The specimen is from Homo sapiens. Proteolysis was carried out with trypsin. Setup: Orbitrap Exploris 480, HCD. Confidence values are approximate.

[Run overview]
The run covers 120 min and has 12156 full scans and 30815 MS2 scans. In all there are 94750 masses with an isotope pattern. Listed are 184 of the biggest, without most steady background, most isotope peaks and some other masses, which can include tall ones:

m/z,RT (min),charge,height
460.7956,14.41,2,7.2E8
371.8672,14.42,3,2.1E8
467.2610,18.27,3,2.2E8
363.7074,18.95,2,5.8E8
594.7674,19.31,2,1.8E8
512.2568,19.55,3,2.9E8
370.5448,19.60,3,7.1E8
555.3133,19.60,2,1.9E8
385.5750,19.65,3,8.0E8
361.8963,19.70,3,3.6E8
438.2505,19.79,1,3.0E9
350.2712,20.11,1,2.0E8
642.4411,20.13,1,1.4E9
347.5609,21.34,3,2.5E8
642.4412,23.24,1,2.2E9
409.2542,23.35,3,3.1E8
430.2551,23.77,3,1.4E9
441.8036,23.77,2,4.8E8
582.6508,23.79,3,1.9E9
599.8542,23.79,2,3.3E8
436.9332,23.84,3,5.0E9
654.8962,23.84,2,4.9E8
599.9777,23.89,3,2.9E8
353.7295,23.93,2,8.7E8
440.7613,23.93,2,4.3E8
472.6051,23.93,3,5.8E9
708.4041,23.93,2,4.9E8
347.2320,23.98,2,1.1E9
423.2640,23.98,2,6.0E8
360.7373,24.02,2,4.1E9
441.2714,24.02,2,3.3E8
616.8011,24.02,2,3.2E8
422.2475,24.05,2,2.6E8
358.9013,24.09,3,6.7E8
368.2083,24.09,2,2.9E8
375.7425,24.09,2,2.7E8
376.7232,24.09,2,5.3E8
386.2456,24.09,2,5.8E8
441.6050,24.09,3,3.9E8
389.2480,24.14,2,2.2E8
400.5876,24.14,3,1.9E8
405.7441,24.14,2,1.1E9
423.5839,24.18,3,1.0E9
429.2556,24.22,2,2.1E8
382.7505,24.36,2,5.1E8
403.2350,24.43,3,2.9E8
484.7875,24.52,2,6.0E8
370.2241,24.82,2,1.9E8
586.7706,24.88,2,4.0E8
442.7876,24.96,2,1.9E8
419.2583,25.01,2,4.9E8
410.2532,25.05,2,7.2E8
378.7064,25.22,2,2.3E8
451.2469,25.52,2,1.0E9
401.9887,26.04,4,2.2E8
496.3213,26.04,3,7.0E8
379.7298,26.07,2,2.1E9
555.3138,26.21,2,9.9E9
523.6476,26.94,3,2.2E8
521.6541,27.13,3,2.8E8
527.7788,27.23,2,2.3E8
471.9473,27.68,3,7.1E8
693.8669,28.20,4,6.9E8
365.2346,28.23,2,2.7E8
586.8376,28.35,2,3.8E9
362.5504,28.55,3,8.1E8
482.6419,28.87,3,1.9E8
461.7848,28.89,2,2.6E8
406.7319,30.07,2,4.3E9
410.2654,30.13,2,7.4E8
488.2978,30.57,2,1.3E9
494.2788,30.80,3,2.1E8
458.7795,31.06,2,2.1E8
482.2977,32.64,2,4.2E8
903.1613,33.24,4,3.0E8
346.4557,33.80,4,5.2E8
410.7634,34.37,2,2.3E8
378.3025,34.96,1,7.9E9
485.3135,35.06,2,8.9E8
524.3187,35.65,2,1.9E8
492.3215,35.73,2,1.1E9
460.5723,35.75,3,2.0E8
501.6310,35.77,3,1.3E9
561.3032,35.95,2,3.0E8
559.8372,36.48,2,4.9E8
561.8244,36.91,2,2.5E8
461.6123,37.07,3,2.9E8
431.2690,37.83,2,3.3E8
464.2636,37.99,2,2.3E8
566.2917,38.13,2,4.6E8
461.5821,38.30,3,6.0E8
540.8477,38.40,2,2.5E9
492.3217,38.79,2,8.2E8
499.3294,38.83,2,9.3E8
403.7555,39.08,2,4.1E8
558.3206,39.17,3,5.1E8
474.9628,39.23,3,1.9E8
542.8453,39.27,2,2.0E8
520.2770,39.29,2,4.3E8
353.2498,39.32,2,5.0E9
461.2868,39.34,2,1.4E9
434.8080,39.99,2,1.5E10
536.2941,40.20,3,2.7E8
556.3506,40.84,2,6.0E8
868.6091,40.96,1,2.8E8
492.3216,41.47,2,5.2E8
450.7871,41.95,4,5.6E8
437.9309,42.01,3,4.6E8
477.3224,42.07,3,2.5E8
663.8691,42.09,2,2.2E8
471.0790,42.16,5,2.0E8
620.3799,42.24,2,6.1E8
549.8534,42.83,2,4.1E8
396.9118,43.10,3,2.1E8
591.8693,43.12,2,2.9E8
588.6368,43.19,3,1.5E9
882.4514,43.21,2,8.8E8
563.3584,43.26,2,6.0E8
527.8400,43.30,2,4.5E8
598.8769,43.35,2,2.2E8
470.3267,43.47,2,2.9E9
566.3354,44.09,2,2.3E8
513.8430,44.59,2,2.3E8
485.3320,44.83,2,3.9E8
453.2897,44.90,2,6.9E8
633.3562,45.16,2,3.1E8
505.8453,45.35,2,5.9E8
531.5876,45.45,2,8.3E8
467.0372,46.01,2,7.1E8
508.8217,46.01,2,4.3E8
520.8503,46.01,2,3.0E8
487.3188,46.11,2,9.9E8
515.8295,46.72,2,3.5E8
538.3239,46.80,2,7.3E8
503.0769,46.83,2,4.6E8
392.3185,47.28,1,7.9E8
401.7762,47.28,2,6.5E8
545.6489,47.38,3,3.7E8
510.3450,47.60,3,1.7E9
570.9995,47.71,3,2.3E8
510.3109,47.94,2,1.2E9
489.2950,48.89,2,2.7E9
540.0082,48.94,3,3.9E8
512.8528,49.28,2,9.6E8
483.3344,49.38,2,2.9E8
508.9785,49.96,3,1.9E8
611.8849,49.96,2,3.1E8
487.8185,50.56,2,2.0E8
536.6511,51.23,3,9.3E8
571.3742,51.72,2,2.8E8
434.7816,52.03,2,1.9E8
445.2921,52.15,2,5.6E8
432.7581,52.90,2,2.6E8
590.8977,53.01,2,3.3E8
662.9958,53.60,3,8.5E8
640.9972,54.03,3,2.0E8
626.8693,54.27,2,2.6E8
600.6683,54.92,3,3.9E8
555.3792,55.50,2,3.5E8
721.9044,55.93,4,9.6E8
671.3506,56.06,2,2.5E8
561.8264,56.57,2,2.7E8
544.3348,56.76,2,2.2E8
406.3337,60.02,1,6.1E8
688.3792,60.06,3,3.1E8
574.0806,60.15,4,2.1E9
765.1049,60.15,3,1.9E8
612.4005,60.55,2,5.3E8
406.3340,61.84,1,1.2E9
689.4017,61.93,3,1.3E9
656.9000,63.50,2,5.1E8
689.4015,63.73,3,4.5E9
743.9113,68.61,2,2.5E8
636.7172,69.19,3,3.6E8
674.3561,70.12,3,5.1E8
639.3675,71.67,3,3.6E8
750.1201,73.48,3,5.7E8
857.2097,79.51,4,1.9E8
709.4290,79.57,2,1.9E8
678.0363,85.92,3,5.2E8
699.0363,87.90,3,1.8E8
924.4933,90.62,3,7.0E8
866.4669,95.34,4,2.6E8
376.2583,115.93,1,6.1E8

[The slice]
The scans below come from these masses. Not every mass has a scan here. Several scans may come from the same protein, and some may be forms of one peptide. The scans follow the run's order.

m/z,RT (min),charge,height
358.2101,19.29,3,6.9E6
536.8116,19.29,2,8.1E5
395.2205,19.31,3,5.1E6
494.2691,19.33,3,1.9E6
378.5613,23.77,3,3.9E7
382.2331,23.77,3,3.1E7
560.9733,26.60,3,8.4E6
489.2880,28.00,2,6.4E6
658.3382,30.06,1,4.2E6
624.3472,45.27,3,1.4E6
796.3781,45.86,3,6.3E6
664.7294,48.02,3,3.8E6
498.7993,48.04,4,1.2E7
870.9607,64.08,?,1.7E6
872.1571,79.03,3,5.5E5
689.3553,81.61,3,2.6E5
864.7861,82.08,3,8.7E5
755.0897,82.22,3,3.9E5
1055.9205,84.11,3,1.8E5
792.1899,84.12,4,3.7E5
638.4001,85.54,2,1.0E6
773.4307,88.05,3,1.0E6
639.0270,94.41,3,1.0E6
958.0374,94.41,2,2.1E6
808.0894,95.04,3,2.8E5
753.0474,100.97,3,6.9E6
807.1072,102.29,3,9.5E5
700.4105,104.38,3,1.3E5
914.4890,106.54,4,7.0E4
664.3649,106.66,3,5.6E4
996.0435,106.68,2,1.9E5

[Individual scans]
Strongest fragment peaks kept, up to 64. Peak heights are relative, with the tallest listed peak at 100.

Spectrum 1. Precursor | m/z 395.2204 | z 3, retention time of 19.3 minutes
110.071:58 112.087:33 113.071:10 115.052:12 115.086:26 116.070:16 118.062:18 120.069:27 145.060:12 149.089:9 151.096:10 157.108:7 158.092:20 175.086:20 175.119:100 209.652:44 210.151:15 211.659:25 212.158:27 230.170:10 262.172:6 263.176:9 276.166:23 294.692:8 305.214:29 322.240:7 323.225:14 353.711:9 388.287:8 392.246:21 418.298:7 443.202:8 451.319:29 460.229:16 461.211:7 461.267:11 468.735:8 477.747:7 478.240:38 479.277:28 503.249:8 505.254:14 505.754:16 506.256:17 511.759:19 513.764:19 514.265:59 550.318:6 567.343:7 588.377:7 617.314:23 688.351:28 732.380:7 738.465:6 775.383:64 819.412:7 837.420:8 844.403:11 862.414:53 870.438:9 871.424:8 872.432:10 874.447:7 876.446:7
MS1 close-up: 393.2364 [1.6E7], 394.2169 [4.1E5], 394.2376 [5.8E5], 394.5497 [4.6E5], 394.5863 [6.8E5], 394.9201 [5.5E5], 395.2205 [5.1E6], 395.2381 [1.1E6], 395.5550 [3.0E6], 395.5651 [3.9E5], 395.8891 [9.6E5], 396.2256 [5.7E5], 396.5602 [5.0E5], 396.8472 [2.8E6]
Fragment annotation:
ion	m/z
y1	175.119
y6-NH3	775.383
y3	478.240
imm R-NH3	112.087
whole tag	305.214
y5-NH3	688.351
b2	479.277
y4-NH3	617.314
y2	276.166
b1	392.246
y1-NH3	158.092
y3-H2O	460.229
b2-H2O	461.267
b4^2	353.711
y3-NH3	461.211
y1-H2O	157.108
b3	550.318
Suggested sequence: [TMTpro]-SSARW[Oxidation]TR
Chance of being right: 90%
Could also be: nothing close

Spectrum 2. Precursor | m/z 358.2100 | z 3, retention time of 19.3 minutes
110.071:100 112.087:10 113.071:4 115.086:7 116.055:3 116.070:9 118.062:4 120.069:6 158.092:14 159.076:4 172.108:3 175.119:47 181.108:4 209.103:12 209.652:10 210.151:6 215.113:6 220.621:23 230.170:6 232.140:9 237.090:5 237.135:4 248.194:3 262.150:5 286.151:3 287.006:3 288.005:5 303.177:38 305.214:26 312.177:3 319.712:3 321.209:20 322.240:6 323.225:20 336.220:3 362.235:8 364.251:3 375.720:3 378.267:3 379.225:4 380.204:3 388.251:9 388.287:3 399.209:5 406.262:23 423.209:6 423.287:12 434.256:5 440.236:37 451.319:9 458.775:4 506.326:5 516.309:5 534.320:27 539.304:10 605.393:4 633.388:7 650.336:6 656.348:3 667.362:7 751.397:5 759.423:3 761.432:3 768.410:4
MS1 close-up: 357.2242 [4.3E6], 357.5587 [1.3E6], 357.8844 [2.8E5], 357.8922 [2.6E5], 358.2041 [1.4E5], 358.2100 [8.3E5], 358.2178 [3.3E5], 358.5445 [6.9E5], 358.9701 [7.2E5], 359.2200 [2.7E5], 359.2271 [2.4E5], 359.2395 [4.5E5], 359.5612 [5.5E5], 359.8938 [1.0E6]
Fragment annotation:
ion	m/z
imm H	110.071
y1	175.119
y3	303.177
y4	440.236
b2	534.320
whole tag	305.214
y4^2	220.621
b1	406.262
y1-NH3	158.092
int HA	209.103
y5	539.304
imm R-NH3	112.087
y2	232.140
b3	633.388
y6	667.362
y6-NH3	650.336
y2-NH3	215.113
y4-NH3	423.209
a2	506.326
b2-H2O	516.309
int VH	237.135
int HA-CO	181.108
a3	605.393
y3-NH3	286.151
a1	378.267
Suggested sequence: [TMTpro]-TQVHAGR
Chance of being right: 99%
Could also be: nothing close

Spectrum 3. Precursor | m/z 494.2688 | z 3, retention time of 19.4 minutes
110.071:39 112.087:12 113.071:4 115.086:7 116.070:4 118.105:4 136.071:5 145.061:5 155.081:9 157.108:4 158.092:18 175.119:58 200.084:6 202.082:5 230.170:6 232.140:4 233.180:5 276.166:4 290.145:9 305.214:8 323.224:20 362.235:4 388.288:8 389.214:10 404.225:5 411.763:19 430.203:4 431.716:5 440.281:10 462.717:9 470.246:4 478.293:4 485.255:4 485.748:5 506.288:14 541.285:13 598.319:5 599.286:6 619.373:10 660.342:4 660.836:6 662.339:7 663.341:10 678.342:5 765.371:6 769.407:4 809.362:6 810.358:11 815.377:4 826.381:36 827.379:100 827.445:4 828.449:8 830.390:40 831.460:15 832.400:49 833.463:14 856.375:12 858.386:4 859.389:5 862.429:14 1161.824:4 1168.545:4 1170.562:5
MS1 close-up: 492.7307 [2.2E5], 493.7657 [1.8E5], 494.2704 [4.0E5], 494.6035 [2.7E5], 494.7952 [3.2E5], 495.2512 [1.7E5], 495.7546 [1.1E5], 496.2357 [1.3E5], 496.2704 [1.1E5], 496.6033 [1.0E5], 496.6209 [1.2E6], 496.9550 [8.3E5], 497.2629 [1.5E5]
Fragment annotation:
ion	m/z
y1	175.119
imm H	110.071
y1-NH3	158.092
b3	506.288
y7	862.429
y4	541.285
imm R-NH3	112.087
b4	619.373
whole tag	305.214
y6	765.371
y7^2	431.716
y5	678.342
y3	404.225
y1-H2O	157.108
b1	362.235
y2	276.166
a3	478.293
Suggested sequence: [TMTpro]-GGSLPSHHQTR
Chance of being right: 99%
Could also be: nothing close

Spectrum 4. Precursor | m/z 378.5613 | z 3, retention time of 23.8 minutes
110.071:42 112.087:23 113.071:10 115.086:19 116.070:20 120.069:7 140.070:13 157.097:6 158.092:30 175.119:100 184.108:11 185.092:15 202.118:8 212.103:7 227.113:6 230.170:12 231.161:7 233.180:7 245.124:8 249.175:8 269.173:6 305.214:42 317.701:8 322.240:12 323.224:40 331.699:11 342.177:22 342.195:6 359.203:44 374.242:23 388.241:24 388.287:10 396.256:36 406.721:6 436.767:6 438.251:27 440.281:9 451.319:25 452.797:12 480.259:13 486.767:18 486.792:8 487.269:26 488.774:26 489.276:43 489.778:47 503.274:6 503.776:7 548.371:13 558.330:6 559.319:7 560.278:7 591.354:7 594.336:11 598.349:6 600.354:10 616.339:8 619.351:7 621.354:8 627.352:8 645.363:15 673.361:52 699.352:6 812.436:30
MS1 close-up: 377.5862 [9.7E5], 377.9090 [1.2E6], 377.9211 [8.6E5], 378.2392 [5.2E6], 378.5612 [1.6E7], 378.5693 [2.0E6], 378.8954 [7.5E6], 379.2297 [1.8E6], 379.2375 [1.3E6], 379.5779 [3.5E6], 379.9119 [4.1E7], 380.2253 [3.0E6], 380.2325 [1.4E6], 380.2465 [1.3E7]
Fragment annotation:
ion	m/z
y1	175.119
y7	673.361
y3	359.203
whole tag	305.214
y1-NH3	158.092
b5^2	388.241
imm R-NH3	112.087
y3-NH3	342.177
b4-NH3	645.363
b4^2	331.699
y2-NH3	245.124
y6	616.339
b1^2	231.161
y5	559.319
b6^2	436.767
b3-NH3	558.330
Suggested sequence: [TMTpro]-RGGSLPSR
Chance of being right: 99%
Could also be: nothing close

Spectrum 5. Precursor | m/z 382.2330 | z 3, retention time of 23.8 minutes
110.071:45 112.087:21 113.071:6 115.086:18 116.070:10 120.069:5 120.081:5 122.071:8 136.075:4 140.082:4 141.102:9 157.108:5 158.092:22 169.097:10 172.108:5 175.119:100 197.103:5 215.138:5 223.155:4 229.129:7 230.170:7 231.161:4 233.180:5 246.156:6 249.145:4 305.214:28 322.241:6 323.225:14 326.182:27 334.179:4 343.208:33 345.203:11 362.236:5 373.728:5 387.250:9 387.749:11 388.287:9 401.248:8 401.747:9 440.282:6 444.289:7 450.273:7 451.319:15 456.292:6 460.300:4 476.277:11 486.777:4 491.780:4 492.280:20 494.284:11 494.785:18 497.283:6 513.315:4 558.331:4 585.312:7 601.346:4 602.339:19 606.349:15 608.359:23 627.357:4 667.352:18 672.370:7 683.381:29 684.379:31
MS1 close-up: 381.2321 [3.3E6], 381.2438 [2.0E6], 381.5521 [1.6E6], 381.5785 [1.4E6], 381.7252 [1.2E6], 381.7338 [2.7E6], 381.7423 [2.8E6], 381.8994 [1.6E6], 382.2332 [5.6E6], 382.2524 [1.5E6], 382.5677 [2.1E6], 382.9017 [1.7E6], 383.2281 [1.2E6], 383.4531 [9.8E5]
Fragment annotation:
ion	m/z
y1	175.119
y3	343.208
y7	684.379
whole tag	305.214
y3-NH3	326.182
y1-NH3	158.092
imm R-NH3	112.087
y7-NH3	667.352
b4^2	345.203
b5^2	401.747
b6^2	450.273
y2-NH3	229.129
b4-NH3	672.370
y4	456.292
y2	246.156
y1-H2O	157.108
y3^2	172.108
b1^2	231.161
y7-NH3^2	334.179
y6	627.357
b3-NH3	558.331
Suggested sequence: [TMTpro]-RGGNLPAR
Chance of being right: 99%
Could also be: nothing close

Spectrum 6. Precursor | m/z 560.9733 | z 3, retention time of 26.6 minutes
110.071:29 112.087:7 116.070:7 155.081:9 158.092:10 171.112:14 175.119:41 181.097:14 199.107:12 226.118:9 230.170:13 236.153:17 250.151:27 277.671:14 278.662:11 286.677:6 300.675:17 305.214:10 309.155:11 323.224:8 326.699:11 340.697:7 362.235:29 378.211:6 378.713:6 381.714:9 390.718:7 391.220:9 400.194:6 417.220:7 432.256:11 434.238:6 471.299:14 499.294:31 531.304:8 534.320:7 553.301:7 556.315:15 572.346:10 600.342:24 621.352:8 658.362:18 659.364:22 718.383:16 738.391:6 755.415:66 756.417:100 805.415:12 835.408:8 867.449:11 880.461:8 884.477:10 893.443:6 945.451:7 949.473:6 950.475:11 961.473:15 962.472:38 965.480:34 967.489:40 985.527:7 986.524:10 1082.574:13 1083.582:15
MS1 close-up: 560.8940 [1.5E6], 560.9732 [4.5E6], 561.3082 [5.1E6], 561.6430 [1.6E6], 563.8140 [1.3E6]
Fragment annotation:
ion	m/z
y7	755.415
y1	175.119
y9-NH3	967.489
b2	499.294
imm H	110.071
b1	362.235
b2^2	250.151
b3	600.342
y6	658.362
b3^2	300.675
a2	471.299
y1-NH3	158.092
whole tag	305.214
a3	572.346
int PGA	226.118
b5-H2O^2	390.718
imm R-NH3	112.087
y3	417.220
y7^2	378.211
y7-NH3	738.391
y3-NH3	400.194
Suggested sequence: [TMTpro]-GHTPTQPGALNQR
Chance of being right: 99%
Could also be: nothing close

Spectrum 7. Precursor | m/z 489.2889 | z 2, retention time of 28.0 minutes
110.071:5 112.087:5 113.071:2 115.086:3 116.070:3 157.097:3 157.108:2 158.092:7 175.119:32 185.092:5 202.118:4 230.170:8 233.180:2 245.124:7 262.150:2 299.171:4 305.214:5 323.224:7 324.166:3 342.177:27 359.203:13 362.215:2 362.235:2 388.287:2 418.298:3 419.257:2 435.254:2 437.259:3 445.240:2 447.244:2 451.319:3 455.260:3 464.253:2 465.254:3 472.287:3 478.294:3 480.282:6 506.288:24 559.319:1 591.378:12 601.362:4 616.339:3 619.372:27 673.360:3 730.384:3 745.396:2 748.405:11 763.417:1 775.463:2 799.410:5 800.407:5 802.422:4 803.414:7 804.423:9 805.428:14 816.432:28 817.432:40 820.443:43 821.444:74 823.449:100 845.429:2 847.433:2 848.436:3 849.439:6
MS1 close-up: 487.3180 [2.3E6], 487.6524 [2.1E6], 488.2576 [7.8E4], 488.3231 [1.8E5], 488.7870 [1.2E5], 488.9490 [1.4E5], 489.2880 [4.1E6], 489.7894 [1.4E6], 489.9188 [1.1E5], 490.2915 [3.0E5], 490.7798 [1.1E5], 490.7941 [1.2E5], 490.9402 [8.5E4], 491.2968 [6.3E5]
Compared with scan 4, this peptide measures about 156.10 Da lighter. Shared peaks include scan 4's y1, y3, y5 and y6.
Fragment annotation:
ion	m/z
y1	175.119
b4	619.372
y3-NH3	342.177
b3	506.288
y3	359.203
a4	591.378
y2-NH3	245.124
y1-NH3	158.092
parent-H2O^2	480.282
whole tag	305.214
imm R-NH3	112.087
b4-H2O	601.362
y4	472.287
a3	478.294
y6	616.339
y4-NH3	455.260
b1	362.235
b2	419.257
y1-H2O	157.108
y2	262.150
y5	559.319
Suggested sequence: [TMTpro]-GGSLPSR
Chance of being right: 99%
Could also be: nothing close

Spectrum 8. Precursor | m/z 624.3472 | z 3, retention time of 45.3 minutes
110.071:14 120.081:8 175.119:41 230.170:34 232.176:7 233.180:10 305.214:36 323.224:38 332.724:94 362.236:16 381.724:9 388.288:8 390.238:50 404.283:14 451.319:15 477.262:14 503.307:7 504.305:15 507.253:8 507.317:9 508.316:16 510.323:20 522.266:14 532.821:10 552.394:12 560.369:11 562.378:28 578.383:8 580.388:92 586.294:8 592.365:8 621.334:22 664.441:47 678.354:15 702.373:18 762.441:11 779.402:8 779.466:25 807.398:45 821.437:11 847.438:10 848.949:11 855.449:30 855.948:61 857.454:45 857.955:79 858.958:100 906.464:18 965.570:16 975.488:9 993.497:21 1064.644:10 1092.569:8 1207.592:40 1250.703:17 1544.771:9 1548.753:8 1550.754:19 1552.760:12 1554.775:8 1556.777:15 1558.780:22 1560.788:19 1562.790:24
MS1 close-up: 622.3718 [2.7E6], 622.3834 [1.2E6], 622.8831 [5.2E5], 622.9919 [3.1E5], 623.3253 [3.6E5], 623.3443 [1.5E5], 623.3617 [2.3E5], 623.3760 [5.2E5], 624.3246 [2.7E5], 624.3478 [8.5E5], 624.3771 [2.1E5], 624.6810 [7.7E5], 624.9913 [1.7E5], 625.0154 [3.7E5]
Fragment annotation:
ion	m/z
y3^2	332.724
y4^2	390.238
y3	664.441
b5	807.398
y1	175.119
b9	1207.592
whole tag	305.214
y4	779.466
b3	621.334
b7	993.497
b6	906.464
y9	1250.703
y6	965.570
b1	362.236
b4	678.354
b2	522.266
y4-NH3	762.441
y7^2	532.821
y7	1064.644
y4-NH3^2	381.724
b7-H2O	975.488
a5	779.402
b8	1092.569
Suggested sequence: [TMTpro]-GC[Carbamidomethyl]VGEVSVN[Deamidated]GK[TMTpro]R
Chance of being right: 99%
Could also be: nothing close

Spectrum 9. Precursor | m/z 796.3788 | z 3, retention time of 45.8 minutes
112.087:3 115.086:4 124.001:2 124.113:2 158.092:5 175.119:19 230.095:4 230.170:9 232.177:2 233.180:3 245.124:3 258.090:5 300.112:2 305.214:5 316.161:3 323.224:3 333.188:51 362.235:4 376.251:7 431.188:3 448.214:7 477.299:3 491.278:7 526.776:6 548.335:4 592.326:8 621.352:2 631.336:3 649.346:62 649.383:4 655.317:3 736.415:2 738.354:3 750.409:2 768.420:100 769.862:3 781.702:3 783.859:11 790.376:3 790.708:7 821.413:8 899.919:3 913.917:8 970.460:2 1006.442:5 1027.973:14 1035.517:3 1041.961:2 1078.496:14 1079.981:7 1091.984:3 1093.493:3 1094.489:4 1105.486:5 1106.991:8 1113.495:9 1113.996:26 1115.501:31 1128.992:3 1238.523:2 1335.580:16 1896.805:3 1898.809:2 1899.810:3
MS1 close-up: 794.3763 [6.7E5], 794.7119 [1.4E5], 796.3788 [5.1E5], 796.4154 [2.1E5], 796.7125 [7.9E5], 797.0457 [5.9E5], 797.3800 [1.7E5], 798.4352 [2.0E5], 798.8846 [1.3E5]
Fragment annotation:
ion	m/z
y3	333.188
y1	175.119
y11	1335.580
y9	1078.496
b15^2	1027.973
b11^2	783.859
b13^2	913.917
y7	821.413
parent-NH3^3	790.708
b1	376.251
y4	448.214
b7^2	526.776
whole tag	305.214
y1-NH3	158.092
y17^2	1006.442
b3	548.335
b4	649.383
imm R-NH3	112.087
y2-NH3	245.124
b7-NH3	1035.517
b9^2	655.317
b2	477.299
parent-H2O^3	790.376
y4-NH3	431.188
y3-NH3	316.161
b14^2	970.460
y10	1238.523
b5	736.415
Suggested sequence: [TMTpro]-ATATSC[Carbamidomethyl]RPC[Carbamidomethyl]PC[Carbamidomethyl]PYIDASR
Chance of being right: 99%
Could also be: nothing close

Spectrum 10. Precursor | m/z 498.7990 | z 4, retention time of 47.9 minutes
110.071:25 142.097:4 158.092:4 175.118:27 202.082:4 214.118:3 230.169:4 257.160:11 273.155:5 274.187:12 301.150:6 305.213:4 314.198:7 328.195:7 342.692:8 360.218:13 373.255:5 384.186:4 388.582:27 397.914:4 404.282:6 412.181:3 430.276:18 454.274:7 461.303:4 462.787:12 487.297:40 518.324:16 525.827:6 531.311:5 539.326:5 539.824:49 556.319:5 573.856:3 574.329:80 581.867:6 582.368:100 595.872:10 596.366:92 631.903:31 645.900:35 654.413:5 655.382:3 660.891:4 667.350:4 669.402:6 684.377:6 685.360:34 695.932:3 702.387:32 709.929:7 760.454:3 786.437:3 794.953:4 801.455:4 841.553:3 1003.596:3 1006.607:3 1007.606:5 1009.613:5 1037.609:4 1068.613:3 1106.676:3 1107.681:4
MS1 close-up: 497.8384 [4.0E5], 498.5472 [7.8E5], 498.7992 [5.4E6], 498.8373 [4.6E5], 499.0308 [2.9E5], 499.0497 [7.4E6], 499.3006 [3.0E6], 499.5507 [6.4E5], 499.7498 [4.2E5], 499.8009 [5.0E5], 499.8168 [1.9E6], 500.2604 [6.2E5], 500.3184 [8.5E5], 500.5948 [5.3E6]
Fragment annotation:
ion	m/z
b9^2	596.366
y6	574.329
b8^2	539.824
y5	487.297
b10^2	645.900
y7-NH3	685.360
y7	702.387
y1	175.118
imm H	110.071
y4	430.276
b3	518.324
b8^3	360.218
b6^2	462.787
y2	274.187
y2-NH3	257.160
y7-H2O^2	342.692
b6-NH3^2	454.274
b11^2	709.929
b4^2	328.195
b1	404.282
y7-H2O	684.377
y13^2	669.402
int SGGV	301.150
y3	373.255
b8-NH3^2	531.311
y6-H2O	556.319
whole tag	305.213
b9^3	397.914
y13-NH3^2	660.891
y1-NH3	158.092
int SGG	202.082
b2	461.303
y16^2	794.953
y8	801.455
int GGV	214.118
y16-NH3^2	786.437
b4	655.382
y11	1068.613
Suggested sequence: [TMTpro]-VGGHLRPGIVQSGGVVR
Chance of being right: 99%
Could also be: nothing close

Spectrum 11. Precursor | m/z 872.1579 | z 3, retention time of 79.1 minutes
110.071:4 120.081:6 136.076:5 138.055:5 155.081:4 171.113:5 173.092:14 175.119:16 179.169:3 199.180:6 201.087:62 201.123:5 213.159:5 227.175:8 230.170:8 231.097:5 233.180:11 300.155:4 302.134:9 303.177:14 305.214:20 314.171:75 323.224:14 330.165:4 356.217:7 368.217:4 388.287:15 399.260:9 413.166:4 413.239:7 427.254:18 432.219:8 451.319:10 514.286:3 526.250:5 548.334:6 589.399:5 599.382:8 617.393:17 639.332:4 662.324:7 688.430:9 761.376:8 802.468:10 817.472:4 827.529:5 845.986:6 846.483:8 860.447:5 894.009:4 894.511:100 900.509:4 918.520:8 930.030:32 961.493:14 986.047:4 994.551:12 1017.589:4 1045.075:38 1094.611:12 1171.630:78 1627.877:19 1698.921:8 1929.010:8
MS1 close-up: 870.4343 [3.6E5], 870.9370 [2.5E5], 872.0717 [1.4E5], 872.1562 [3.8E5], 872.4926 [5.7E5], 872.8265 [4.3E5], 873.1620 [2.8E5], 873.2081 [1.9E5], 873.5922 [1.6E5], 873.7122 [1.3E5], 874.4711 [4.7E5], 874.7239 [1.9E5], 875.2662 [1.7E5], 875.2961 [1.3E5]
Fragment annotation:
ion	m/z
y13^2	894.511
y10	1171.630
b3	314.171
b2	201.087
y16^2	1045.075
y14^2	930.030
whole tag	305.214
b4	427.254
int PSK[TMTpro]	617.393
y1	175.119
y8	961.493
y2	303.177
a2	173.092
y15^2	994.551
y17^2	1094.611
y11^2	802.468
int TEA	302.134
int APSK[TMTpro]	688.430
a4	399.260
int PSK[TMTpro]-H2O	599.382
int LL	227.175
y6	761.376
y3	432.219
y12^2 M+1	846.483
int ELL	356.217
int LL-CO	199.180
y12^2	845.986
int VT	201.123
int TE	231.097
int PSK[TMTpro]PI	827.529
y7	860.447
int LV	213.159
y15-NH3^2	986.047
int VTE	330.165
Suggested sequence: AELLVTEAPSK[TMTpro]PITVTVEEQR
Chance of being right: 99%
Could also be: nothing close

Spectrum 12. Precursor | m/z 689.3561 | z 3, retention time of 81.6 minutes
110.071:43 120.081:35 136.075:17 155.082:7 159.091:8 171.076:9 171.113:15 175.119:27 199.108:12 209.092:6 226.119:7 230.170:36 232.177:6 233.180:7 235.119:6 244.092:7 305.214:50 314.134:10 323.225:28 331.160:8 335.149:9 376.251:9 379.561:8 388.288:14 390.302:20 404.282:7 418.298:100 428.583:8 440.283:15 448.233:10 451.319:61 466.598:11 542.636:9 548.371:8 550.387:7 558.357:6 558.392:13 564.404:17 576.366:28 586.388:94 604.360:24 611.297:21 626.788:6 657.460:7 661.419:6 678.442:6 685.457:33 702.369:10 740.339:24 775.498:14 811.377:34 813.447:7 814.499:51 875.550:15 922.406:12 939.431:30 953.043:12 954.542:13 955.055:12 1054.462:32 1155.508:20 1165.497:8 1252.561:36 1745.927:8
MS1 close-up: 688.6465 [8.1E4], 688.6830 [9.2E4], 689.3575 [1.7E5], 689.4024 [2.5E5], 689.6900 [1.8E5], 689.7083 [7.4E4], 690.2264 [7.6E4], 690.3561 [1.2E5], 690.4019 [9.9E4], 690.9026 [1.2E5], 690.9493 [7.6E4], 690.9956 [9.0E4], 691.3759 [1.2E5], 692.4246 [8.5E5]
Fragment annotation:
ion	m/z
b1	418.298
b3	586.388
b5	814.499
whole tag	305.214
y10	1252.561
y6	811.377
b4	685.457
y8	1054.462
y7	939.431
y1	175.119
y5	740.339
y4	611.297
y9	1155.508
a1	390.302
imm Y	136.075
int AV	171.113
a3	558.392
int PT	199.108
y7-NH3	922.406
int PTD	314.134
y3	448.233
y2	335.149
a4	657.460
int DQ	244.092
y10^2	626.788
Suggested sequence: [TMTpro]-LPAVEPTDQAQ[Deamidated]YLC[Carbamidomethyl]R
Chance of being right: 99%
Could also be: nothing close

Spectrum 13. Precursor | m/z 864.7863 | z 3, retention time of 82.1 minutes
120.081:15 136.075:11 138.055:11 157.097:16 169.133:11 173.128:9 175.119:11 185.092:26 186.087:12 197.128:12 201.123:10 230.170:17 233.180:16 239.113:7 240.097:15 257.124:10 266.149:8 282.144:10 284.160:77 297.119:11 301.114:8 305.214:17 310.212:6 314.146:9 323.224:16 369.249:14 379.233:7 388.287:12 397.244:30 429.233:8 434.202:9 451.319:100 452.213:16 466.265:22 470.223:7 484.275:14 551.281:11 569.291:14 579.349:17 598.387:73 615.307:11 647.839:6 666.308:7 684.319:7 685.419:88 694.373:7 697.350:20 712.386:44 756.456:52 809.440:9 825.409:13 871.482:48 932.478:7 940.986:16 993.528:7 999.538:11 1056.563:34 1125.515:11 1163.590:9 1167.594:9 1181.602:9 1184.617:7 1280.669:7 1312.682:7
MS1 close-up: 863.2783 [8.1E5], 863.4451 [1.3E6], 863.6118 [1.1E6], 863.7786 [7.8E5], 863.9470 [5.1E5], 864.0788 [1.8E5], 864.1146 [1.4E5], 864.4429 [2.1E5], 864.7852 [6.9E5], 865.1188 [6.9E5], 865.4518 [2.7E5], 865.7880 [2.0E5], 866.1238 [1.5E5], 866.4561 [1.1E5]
Fragment annotation:
ion	m/z
y1	451.319
y3	685.419
b3	284.160
y2	598.387
y4	756.456
y5	871.482
b7	712.386
y7	1056.563
b4	397.244
b2	185.092
b5-H2O	466.265
whole tag	305.214
b6-H2O	579.349
y15^2	940.986
a2	157.097
imm F	120.081
b5	484.275
a4	369.249
int PPSSTV	569.291
int QG	186.087
int PV	197.128
int PV-CO	169.133
y6	999.538
int QQ	257.124
int IS	201.123
int PPS	282.144
b12	1181.602
int QQG	314.146
int IS-CO	173.128
b8	809.440
y8-NH3	1167.594
b12-H2O	1163.590
b3-H2O	266.149
int GQD	301.114
int ISID	429.233
b4-H2O	379.233
b10	993.528
y15-NH3^2	932.478
y9	1312.682
b7-H2O	694.373
y8	1184.617
b13	1280.669
int PPSST	470.223
int PVI	310.212
y9-H2O^2	647.839
Suggested sequence: SPVISIDPPSSTVQQGQDASFK[TMTpro]
Chance of being right: 99%
Could also be: nothing close

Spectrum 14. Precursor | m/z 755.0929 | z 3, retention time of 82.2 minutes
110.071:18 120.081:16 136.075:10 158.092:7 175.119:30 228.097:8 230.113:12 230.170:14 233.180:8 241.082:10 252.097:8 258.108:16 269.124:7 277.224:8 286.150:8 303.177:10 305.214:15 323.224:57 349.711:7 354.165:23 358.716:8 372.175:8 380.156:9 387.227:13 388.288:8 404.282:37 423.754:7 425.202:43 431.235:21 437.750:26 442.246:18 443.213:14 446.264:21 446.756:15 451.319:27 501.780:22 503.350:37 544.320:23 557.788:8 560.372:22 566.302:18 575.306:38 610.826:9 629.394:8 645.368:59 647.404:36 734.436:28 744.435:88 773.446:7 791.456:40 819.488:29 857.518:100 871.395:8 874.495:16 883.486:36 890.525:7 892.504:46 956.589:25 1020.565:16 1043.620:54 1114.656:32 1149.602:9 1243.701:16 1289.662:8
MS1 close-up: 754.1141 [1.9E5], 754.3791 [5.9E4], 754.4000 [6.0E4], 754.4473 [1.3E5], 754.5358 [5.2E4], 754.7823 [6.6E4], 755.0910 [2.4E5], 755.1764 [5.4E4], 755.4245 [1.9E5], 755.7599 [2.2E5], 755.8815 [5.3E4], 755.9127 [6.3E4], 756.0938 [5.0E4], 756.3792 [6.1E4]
Fragment annotation:
ion	m/z
y7	857.518
y6	744.435
y5	645.368
y9	1043.620
b7	892.504
b6	791.456
b2	503.350
b1	404.282
b4	647.404
y10	1114.656
y1	175.119
b5	734.436
y8	956.589
y4	544.320
b3	560.372
y3	431.235
y11	1243.701
b8	1020.565
b7-H2O	874.495
int QE	258.108
whole tag	305.214
int TQ	230.113
y2	303.177
b9	1149.602
b11-H2O	1289.662
y2-NH3	286.150
b4-H2O	629.394
y1-NH3	158.092
b6-H2O	773.446
Suggested sequence: [TMTpro]-VVGSSGTQEASVLVTIQQR
Chance of being right: 99%
Could also be: nothing close

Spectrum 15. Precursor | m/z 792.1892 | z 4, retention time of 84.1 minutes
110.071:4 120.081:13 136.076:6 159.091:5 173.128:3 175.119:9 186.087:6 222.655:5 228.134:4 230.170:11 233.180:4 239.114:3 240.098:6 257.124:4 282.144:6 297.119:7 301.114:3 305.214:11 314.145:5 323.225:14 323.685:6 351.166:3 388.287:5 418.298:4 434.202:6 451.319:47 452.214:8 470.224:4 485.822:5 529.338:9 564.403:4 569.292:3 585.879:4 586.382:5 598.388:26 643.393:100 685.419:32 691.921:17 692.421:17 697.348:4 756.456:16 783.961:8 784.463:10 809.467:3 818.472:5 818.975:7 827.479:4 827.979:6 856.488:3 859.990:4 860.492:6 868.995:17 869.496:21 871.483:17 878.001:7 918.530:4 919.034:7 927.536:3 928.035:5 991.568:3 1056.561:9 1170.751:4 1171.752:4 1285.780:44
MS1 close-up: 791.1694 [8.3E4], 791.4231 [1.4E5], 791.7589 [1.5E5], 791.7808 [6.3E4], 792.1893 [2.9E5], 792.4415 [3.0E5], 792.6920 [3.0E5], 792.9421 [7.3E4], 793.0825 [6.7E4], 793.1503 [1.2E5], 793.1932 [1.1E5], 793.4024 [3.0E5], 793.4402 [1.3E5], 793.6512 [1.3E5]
Relative to scan 13, the neutral mass is about 573.39 Da heavier. Recurring here: that scan's y1, y2, y3, y4, y5 and y7. Shifted by that mass: scan 13's b7 to 1285.780 (b9 here).
Fragment annotation:
ion	m/z
b9^2	643.393
y1	451.319
b9	1285.780
y3	685.419
y2	598.388
b14-NH3^2	869.496
b10^2 M+1	692.421
b10^2	691.921
b14-H2O^2	868.995
y5	871.483
y4	756.456
imm F	120.081
whole tag	305.214
b12^2 M+1	784.463
b7^2	529.338
y7	1056.561
b12^2	783.961
b14^2	878.001
b13-H2O^2 M+1	818.975
b15-H2O^2 M+1	919.034
int QG	186.087
int PPS	282.144
b13^2 M+1	827.979
b13-H2O^2	818.472
b8^2 M+1	586.382
b15^2 M+1	928.035
b6^2	485.822
int QQG	314.145
b8^2	585.879
b15-H2O^2	918.530
int PPSST	470.224
int VQ	228.134
b8 M+1	1171.752
b13^2	827.479
int QQ	257.124
b1	418.298
b8	1170.751
int PPSSTV	569.292
b16^2	991.568
b15^2	927.536
int GQD	301.114
Suggested sequence: [TMTpro]-LRSPVISIDPPSSTVQQGQDASFK[TMTpro]
Chance of being right: 99%
Could also be: nothing close

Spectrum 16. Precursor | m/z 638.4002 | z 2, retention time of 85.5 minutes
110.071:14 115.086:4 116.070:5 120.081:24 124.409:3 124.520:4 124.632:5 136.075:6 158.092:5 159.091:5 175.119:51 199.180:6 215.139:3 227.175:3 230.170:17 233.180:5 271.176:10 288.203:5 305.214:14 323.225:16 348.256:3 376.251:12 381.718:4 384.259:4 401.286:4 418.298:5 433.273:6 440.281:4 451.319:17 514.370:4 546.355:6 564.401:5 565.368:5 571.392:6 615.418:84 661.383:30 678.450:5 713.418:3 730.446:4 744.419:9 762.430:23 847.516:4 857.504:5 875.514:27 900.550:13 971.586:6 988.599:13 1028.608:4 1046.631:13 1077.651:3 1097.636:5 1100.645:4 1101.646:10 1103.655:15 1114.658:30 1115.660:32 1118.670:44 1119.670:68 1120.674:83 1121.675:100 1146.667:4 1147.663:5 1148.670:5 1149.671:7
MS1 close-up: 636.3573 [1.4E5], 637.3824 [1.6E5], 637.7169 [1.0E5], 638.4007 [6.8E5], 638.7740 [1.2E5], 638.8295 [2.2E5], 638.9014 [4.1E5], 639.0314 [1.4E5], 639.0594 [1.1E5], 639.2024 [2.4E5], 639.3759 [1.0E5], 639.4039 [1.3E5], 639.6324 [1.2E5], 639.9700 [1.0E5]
Fragment annotation:
ion	m/z
y5	615.418
y1	175.119
b4	661.383
b6	875.514
b5	762.430
whole tag	305.214
y8	900.550
b7	988.599
b1	376.251
y2-NH3	271.176
b5-H2O	744.419
b2	433.273
b3	546.355
b6-H2O	857.504
y2	288.203
y1-NH3	158.092
y3-NH3	384.259
y6	730.446
y4	514.370
y3	401.286
a6	847.516
a1	348.256
y6-NH3	713.418
Suggested sequence: [TMTpro]-AGIDTLLIR
Chance of being right: 99%
Could also be: nothing close

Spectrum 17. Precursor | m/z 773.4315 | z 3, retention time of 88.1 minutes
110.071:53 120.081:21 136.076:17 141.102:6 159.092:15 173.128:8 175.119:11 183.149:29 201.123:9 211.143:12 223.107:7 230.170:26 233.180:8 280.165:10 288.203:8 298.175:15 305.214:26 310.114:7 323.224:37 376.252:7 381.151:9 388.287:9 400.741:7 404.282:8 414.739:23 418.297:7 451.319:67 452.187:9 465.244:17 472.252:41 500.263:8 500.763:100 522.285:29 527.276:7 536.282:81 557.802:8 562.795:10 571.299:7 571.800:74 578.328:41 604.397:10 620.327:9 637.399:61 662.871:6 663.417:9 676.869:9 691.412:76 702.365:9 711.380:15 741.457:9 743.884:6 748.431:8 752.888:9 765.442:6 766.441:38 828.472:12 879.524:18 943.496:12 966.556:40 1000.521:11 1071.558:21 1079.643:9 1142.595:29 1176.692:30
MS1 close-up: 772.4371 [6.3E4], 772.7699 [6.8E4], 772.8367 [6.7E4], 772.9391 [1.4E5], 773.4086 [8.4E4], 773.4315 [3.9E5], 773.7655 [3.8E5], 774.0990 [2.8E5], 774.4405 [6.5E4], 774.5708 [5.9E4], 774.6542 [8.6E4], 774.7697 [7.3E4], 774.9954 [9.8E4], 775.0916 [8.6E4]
Fragment annotation:
ion	m/z
b6^2	500.763
b7^2	536.282
b3	691.412
b8^2	571.800
y1	451.319
y2	637.399
imm H	110.071
b5^2	472.252
b2	578.328
y5	966.556
y3	766.441
y7	1176.692
int PI-CO	183.149
b8	1142.595
whole tag	305.214
b4^2	414.739
b7	1071.558
y4	879.524
b1	465.244
int PIS	298.175
imm W	159.092
b11-H2O^2	711.380
int PI	211.143
b4	828.472
b5	943.496
b6	1000.521
int PIS-H2O	280.165
b8-H2O^2	562.795
int HDGA	381.151
int IS	201.123
y6	1079.643
a3	663.417
b9^2	620.327
b10^2	676.869
y3-H2O	748.431
int IS-CO	173.128
b7-H2O^2	527.276
int HDG	310.114
Suggested sequence: [TMTpro]-C[Carbamidomethyl]LIHDGAAPISLEWK[TMTpro]
Chance of being right: 99%
Could also be: nothing close

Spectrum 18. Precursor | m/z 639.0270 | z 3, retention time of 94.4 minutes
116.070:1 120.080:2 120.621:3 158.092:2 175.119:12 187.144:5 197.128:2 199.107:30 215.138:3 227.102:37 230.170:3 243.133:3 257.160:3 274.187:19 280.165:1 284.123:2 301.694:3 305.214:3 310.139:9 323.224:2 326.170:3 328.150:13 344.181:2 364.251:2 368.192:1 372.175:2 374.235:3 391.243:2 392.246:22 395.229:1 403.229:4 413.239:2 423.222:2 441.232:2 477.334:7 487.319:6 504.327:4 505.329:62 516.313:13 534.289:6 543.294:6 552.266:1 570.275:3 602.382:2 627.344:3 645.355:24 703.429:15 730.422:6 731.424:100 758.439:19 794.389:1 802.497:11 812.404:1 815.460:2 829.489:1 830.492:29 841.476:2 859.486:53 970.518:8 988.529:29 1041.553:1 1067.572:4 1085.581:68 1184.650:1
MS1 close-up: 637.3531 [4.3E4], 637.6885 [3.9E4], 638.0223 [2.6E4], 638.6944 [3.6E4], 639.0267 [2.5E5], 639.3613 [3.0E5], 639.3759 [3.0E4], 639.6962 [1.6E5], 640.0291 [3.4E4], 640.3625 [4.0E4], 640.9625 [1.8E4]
Fragment annotation:
ion	m/z
b4	731.424
y9	1085.581
b2	505.329
y7	859.486
int PE	227.102
int PE-CO	199.107
y8	988.529
b5	830.492
y5	645.355
b1	392.246
y2	274.187
y6	758.439
a4	703.429
y4	516.313
int PET	328.150
y1	175.119
a5	802.497
int PET-H2O	310.139
y8-H2O	970.518
a2	477.334
y9^2	543.294
b2-H2O	487.319
y9-H2O^2	534.289
int TI-CO	187.144
y3	403.229
y9-H2O	1067.572
int PETIE	570.275
int TI	215.138
y5-H2O	627.344
int IE	243.133
int PEV	326.170
whole tag	305.214
y2-NH3	257.160
int ETI	344.181
y7-H2O	841.476
y1-NH3	158.092
int VP	197.128
b3	602.382
int PEVP	423.222
int PETI	441.232
int ELE	372.175
a1	364.251
int PEVPE	552.266
y10	1184.650
Suggested sequence: [TMTpro]-SLPEVPETIELEVR
Chance of being right: 99%
Could also be: nothing close

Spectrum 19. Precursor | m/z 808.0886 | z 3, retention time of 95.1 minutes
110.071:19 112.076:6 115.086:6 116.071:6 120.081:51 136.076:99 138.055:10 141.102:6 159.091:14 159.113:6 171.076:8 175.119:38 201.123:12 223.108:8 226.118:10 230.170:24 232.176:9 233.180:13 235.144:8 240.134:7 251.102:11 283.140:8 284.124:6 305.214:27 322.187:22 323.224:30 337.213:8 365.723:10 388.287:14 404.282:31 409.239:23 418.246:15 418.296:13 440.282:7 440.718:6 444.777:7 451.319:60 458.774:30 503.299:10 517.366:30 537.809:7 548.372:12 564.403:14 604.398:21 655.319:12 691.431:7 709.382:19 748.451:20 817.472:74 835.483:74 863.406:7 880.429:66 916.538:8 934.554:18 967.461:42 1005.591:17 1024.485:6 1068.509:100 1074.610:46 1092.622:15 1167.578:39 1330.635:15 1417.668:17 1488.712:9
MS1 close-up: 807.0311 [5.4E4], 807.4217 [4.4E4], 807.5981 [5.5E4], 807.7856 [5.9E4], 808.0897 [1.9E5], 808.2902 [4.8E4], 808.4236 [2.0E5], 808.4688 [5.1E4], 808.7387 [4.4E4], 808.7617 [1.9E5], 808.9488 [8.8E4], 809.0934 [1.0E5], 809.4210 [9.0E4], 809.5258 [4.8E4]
Fragment annotation:
ion	m/z
y9	1068.509
imm Y	136.076
b6-H2O	817.472
b6	835.483
y7	880.429
imm F	120.081
b9-H2O	1074.610
y8	967.461
y10	1167.578
y1	175.119
b1	404.282
b2	517.366
whole tag	305.214
y2	322.187
b3	604.398
b5	748.451
b7	934.554
b8	1005.591
y12	1417.668
b9	1092.622
y11	1330.635
int IS	201.123
y5	655.319
int SY	251.102
y3^2	226.118
y13	1488.712
b7-H2O	916.538
int SY-CO	223.108
int PQG	283.140
b4	691.431
y7-NH3	863.406
y7^2	440.718
Suggested sequence: [TMTpro]-VISSGSVASYVTSPQGFQ[Deamidated]FR
Chance of being right: 95%
Could also be: nothing close

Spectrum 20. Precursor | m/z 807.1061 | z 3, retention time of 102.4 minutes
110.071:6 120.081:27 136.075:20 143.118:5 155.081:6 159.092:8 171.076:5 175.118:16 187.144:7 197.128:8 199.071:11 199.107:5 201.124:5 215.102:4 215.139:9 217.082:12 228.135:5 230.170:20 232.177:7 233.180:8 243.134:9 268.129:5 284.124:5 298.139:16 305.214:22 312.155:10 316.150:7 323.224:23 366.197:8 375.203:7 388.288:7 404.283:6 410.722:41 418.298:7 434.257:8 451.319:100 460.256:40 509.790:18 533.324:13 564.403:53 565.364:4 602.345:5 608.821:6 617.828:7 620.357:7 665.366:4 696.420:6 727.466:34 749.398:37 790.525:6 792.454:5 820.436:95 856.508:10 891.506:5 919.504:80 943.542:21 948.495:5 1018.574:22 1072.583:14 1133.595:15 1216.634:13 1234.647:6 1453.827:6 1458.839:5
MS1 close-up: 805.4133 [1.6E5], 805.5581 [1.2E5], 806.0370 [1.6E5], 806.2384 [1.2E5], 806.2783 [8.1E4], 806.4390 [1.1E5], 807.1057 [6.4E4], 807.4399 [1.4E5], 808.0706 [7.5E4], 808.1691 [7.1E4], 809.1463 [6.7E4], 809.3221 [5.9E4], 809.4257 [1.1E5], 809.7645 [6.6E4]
Fragment annotation:
ion	m/z
y1	451.319
b5	820.436
b6	919.504
y2	564.403
b4	749.398
y3	727.466
whole tag	305.214
b7	1018.574
y5	943.542
imm Y	136.075
int VSE-H2O	298.139
b8	1133.595
y6	1072.583
b9-H2O	1216.634
b2	533.324
int SE	217.082
int SE-H2O	199.071
y4	856.508
int TL	215.139
int LE	243.134
int TL-H2O	197.128
b1	434.257
b3	620.357
int VSE	316.150
int TL-CO	187.144
b9	1234.647
b3-H2O	602.345
a6	891.506
int VD	215.102
Suggested sequence: [TMTpro]-EVSEAVVDTLESEYLK[TMTpro]
Chance of being right: 99%
Could also be: nothing close

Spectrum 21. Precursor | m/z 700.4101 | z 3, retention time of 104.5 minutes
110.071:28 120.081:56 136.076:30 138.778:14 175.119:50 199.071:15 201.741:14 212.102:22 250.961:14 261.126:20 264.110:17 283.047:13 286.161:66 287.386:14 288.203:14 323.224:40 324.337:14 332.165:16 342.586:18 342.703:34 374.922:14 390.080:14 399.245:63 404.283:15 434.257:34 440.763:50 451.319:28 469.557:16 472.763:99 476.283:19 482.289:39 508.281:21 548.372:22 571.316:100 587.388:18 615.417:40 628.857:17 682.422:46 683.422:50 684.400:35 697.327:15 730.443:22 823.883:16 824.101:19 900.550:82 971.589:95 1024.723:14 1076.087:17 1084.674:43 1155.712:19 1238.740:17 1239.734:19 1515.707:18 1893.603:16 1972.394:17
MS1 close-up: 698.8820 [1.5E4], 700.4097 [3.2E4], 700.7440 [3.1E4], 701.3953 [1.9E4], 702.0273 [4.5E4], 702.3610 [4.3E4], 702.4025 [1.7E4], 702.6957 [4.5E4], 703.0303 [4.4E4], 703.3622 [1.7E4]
Compared with scan 16, this peptide measures about 823.42 Da heavier. Recurring here: scan 16's y1, y2, y5, y6 and y8.
Fragment annotation:
ion	m/z
b2	571.316
b5^2	472.763
y9	971.589
y8	900.550
b2^2	286.161
b4^2	399.245
y1	175.119
y10	1084.674
y5	615.417
b3	684.400
b3^2	342.703
b1	434.257
imm H	110.071
y6	730.443
b6^2	508.281
int LM[Oxidation]	261.126
y12-CH4SO M+1	1239.734
y11	1155.712
y12-CH4SO	1238.740
b9^2	628.857
int LM[Oxidation]A	332.165
y2	288.203
Suggested sequence: [TMTpro]-EHLLM[Oxidation]ALAGIDTLLIR
Chance of being right: 99%
Could also be: nothing close

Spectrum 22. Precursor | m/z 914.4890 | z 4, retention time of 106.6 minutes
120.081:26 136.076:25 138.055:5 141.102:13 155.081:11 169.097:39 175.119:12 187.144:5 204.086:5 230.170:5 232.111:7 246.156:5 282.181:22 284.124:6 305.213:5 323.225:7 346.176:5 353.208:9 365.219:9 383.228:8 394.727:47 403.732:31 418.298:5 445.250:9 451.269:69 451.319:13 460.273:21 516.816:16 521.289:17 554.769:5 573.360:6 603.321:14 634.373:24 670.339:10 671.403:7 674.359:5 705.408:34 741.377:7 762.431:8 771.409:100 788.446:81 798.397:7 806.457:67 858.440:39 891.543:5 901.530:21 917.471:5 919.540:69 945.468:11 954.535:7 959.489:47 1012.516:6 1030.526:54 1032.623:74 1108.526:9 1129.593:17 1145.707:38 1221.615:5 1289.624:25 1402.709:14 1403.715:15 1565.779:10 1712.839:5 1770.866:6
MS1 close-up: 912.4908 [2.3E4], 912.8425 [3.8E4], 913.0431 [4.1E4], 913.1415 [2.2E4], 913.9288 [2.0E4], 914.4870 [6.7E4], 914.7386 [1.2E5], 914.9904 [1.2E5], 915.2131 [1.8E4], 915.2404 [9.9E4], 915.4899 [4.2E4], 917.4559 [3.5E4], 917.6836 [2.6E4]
Fragment annotation:
ion	m/z
y8	771.409
b5-H2O	788.446
b7	1032.623
b6	919.540
b5	806.457
y11	1030.526
y10	959.489
int PA	169.097
y9	858.440
b8	1145.707
b4	705.408
imm F	120.081
y13	1289.624
imm Y	136.076
b3	634.373
int IPA	282.181
b6-H2O	901.530
b2	521.289
y12	1129.593
y14 M+1	1403.715
y6	603.321
y14	1402.709
int PA-CO	141.102
y1	175.119
y15	1565.779
y4	445.250
int PAIT	383.228
y11-H2O	1012.516
y2	246.156
y16	1712.839
a6	891.543
y7	674.359
whole tag	305.213
Suggested sequence: [TMTpro]-TDIATLLIPAITTADAGFYLC[Carbamidomethyl]VATSPAGTAQAR
Chance of being right: 99%
Could also be: nothing close

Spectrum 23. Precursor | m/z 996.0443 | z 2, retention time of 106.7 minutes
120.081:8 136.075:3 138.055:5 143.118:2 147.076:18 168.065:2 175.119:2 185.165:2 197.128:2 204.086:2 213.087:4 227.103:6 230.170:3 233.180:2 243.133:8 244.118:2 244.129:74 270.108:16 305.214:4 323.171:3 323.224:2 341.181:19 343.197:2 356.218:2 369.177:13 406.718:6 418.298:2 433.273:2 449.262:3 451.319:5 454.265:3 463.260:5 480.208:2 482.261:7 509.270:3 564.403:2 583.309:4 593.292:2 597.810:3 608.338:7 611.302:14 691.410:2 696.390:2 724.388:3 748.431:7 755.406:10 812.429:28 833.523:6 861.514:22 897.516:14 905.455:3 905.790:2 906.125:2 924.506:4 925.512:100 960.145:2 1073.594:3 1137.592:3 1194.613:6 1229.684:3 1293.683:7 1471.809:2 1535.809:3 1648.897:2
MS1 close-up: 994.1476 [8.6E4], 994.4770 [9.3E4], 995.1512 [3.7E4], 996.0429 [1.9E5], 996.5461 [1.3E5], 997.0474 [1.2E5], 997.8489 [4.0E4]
Fragment annotation:
ion	m/z
b6	925.512
y2	244.129
b5	812.429
b6-CH4SO	861.514
y1	147.076
int PDG	270.108
int PDGVLE	611.302
a6	897.516
int PDGV	369.177
b4	755.406
int LE	243.133
imm F	120.081
b3	608.338
int PDGVL	482.261
b5-CH4SO	748.431
b10	1293.683
b9	1194.613
y2-NH3	227.103
int PD	213.087
whole tag	305.214
b8	1137.592
b12	1535.809
b10-CH4SO	1229.684
b2	509.270
b8-CH4SO	1073.594
b13	1648.897
b12-CH4SO	1471.809
int LEL	356.218
y3	343.197
int VP	197.128
b4-CH4SO	691.410
Suggested sequence: [TMTpro]-GM[Oxidation]VFGIPDGVLELVPQ
Chance of being right: 99%
Could also be: nothing close

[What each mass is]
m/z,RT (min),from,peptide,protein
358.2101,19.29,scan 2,[TMTpro]-TQVHAGR,HSPG2
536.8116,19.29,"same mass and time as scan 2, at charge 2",[TMTpro]-TQVHAGR,HSPG2
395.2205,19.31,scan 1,[TMTpro]-SSARW[Oxidation]TR,HSPG2
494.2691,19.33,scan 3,[TMTpro]-GGSLPSHHQTR,HSPG2
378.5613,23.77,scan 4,[TMTpro]-RGGSLPSR,HSPG2
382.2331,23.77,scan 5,[TMTpro]-RGGNLPAR,HSPG2
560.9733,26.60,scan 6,[TMTpro]-GHTPTQPGALNQR,HSPG2
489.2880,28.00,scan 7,[TMTpro]-GGSLPSR,HSPG2
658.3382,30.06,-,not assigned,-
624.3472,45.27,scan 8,[TMTpro]-GC[Carbamidomethyl]VGEVSVN[Deamidated]GK[TMTpro]R,HSPG2
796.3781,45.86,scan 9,[TMTpro]-ATATSC[Carbamidomethyl]RPC[Carbamidomethyl]PC[Carbamidomethyl]PYIDASR,HSPG2
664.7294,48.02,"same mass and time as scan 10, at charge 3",[TMTpro]-VGGHLRPGIVQSGGVVR,HSPG2
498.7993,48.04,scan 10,[TMTpro]-VGGHLRPGIVQSGGVVR,HSPG2
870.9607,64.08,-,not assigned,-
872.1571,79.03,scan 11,AELLVTEAPSK[TMTpro]PITVTVEEQR,HSPG2
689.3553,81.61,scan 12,[TMTpro]-LPAVEPTDQAQ[Deamidated]YLC[Carbamidomethyl]R,HSPG2
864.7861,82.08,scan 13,SPVISIDPPSSTVQQGQDASFK[TMTpro],HSPG2
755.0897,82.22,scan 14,[TMTpro]-VVGSSGTQEASVLVTIQQR,HSPG2
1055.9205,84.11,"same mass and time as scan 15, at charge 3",[TMTpro]-LRSPVISIDPPSSTVQQGQDASFK[TMTpro],HSPG2
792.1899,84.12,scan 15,[TMTpro]-LRSPVISIDPPSSTVQQGQDASFK[TMTpro],HSPG2
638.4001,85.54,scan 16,[TMTpro]-AGIDTLLIR,HSPG2
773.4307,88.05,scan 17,[TMTpro]-C[Carbamidomethyl]LIHDGAAPISLEWK[TMTpro],HSPG2
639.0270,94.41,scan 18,[TMTpro]-SLPEVPETIELEVR,HSPG2
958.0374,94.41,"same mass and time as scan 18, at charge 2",[TMTpro]-SLPEVPETIELEVR,HSPG2
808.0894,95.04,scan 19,[TMTpro]-VISSGSVASYVTSPQGFQ[Deamidated]FR,HSPG2
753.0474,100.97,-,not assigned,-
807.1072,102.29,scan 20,[TMTpro]-EVSEAVVDTLESEYLK[TMTpro],HSPG2
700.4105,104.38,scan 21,[TMTpro]-EHLLM[Oxidation]ALAGIDTLLIR,HSPG2
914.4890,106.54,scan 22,[TMTpro]-TDIATLLIPAITTADAGFYLC[Carbamidomethyl]VATSPAGTAQAR,HSPG2
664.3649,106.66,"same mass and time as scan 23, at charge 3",[TMTpro]-GM[Oxidation]VFGIPDGVLELVPQ,HSPG2
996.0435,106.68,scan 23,[TMTpro]-GM[Oxidation]VFGIPDGVLELVPQ,HSPG2

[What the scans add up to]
- Scans 1, 2, 3, 4, 5, 6, 7, 8, 9, 10, 11, 12, 13, 14, 15, 16, 17, 18, 19, 20, 21, 22 and 23: 23 peptides of Basement membrane-specific heparan sulfate proteoglycan core protein (HSPG2, P98160). These scans cover residues 110-125, 168-187, 486-501, 648-660, 806-823, 1075-1090, 1759-1779, 1920-1934, 1965-1971, 2005-2037, 2505-2523, 2570-2577, 2764-2774, 2863-2870, 3019-3057, 3142-3148, 3525-3541, 4075-4086 and 4222-4235 of its 4391 residues.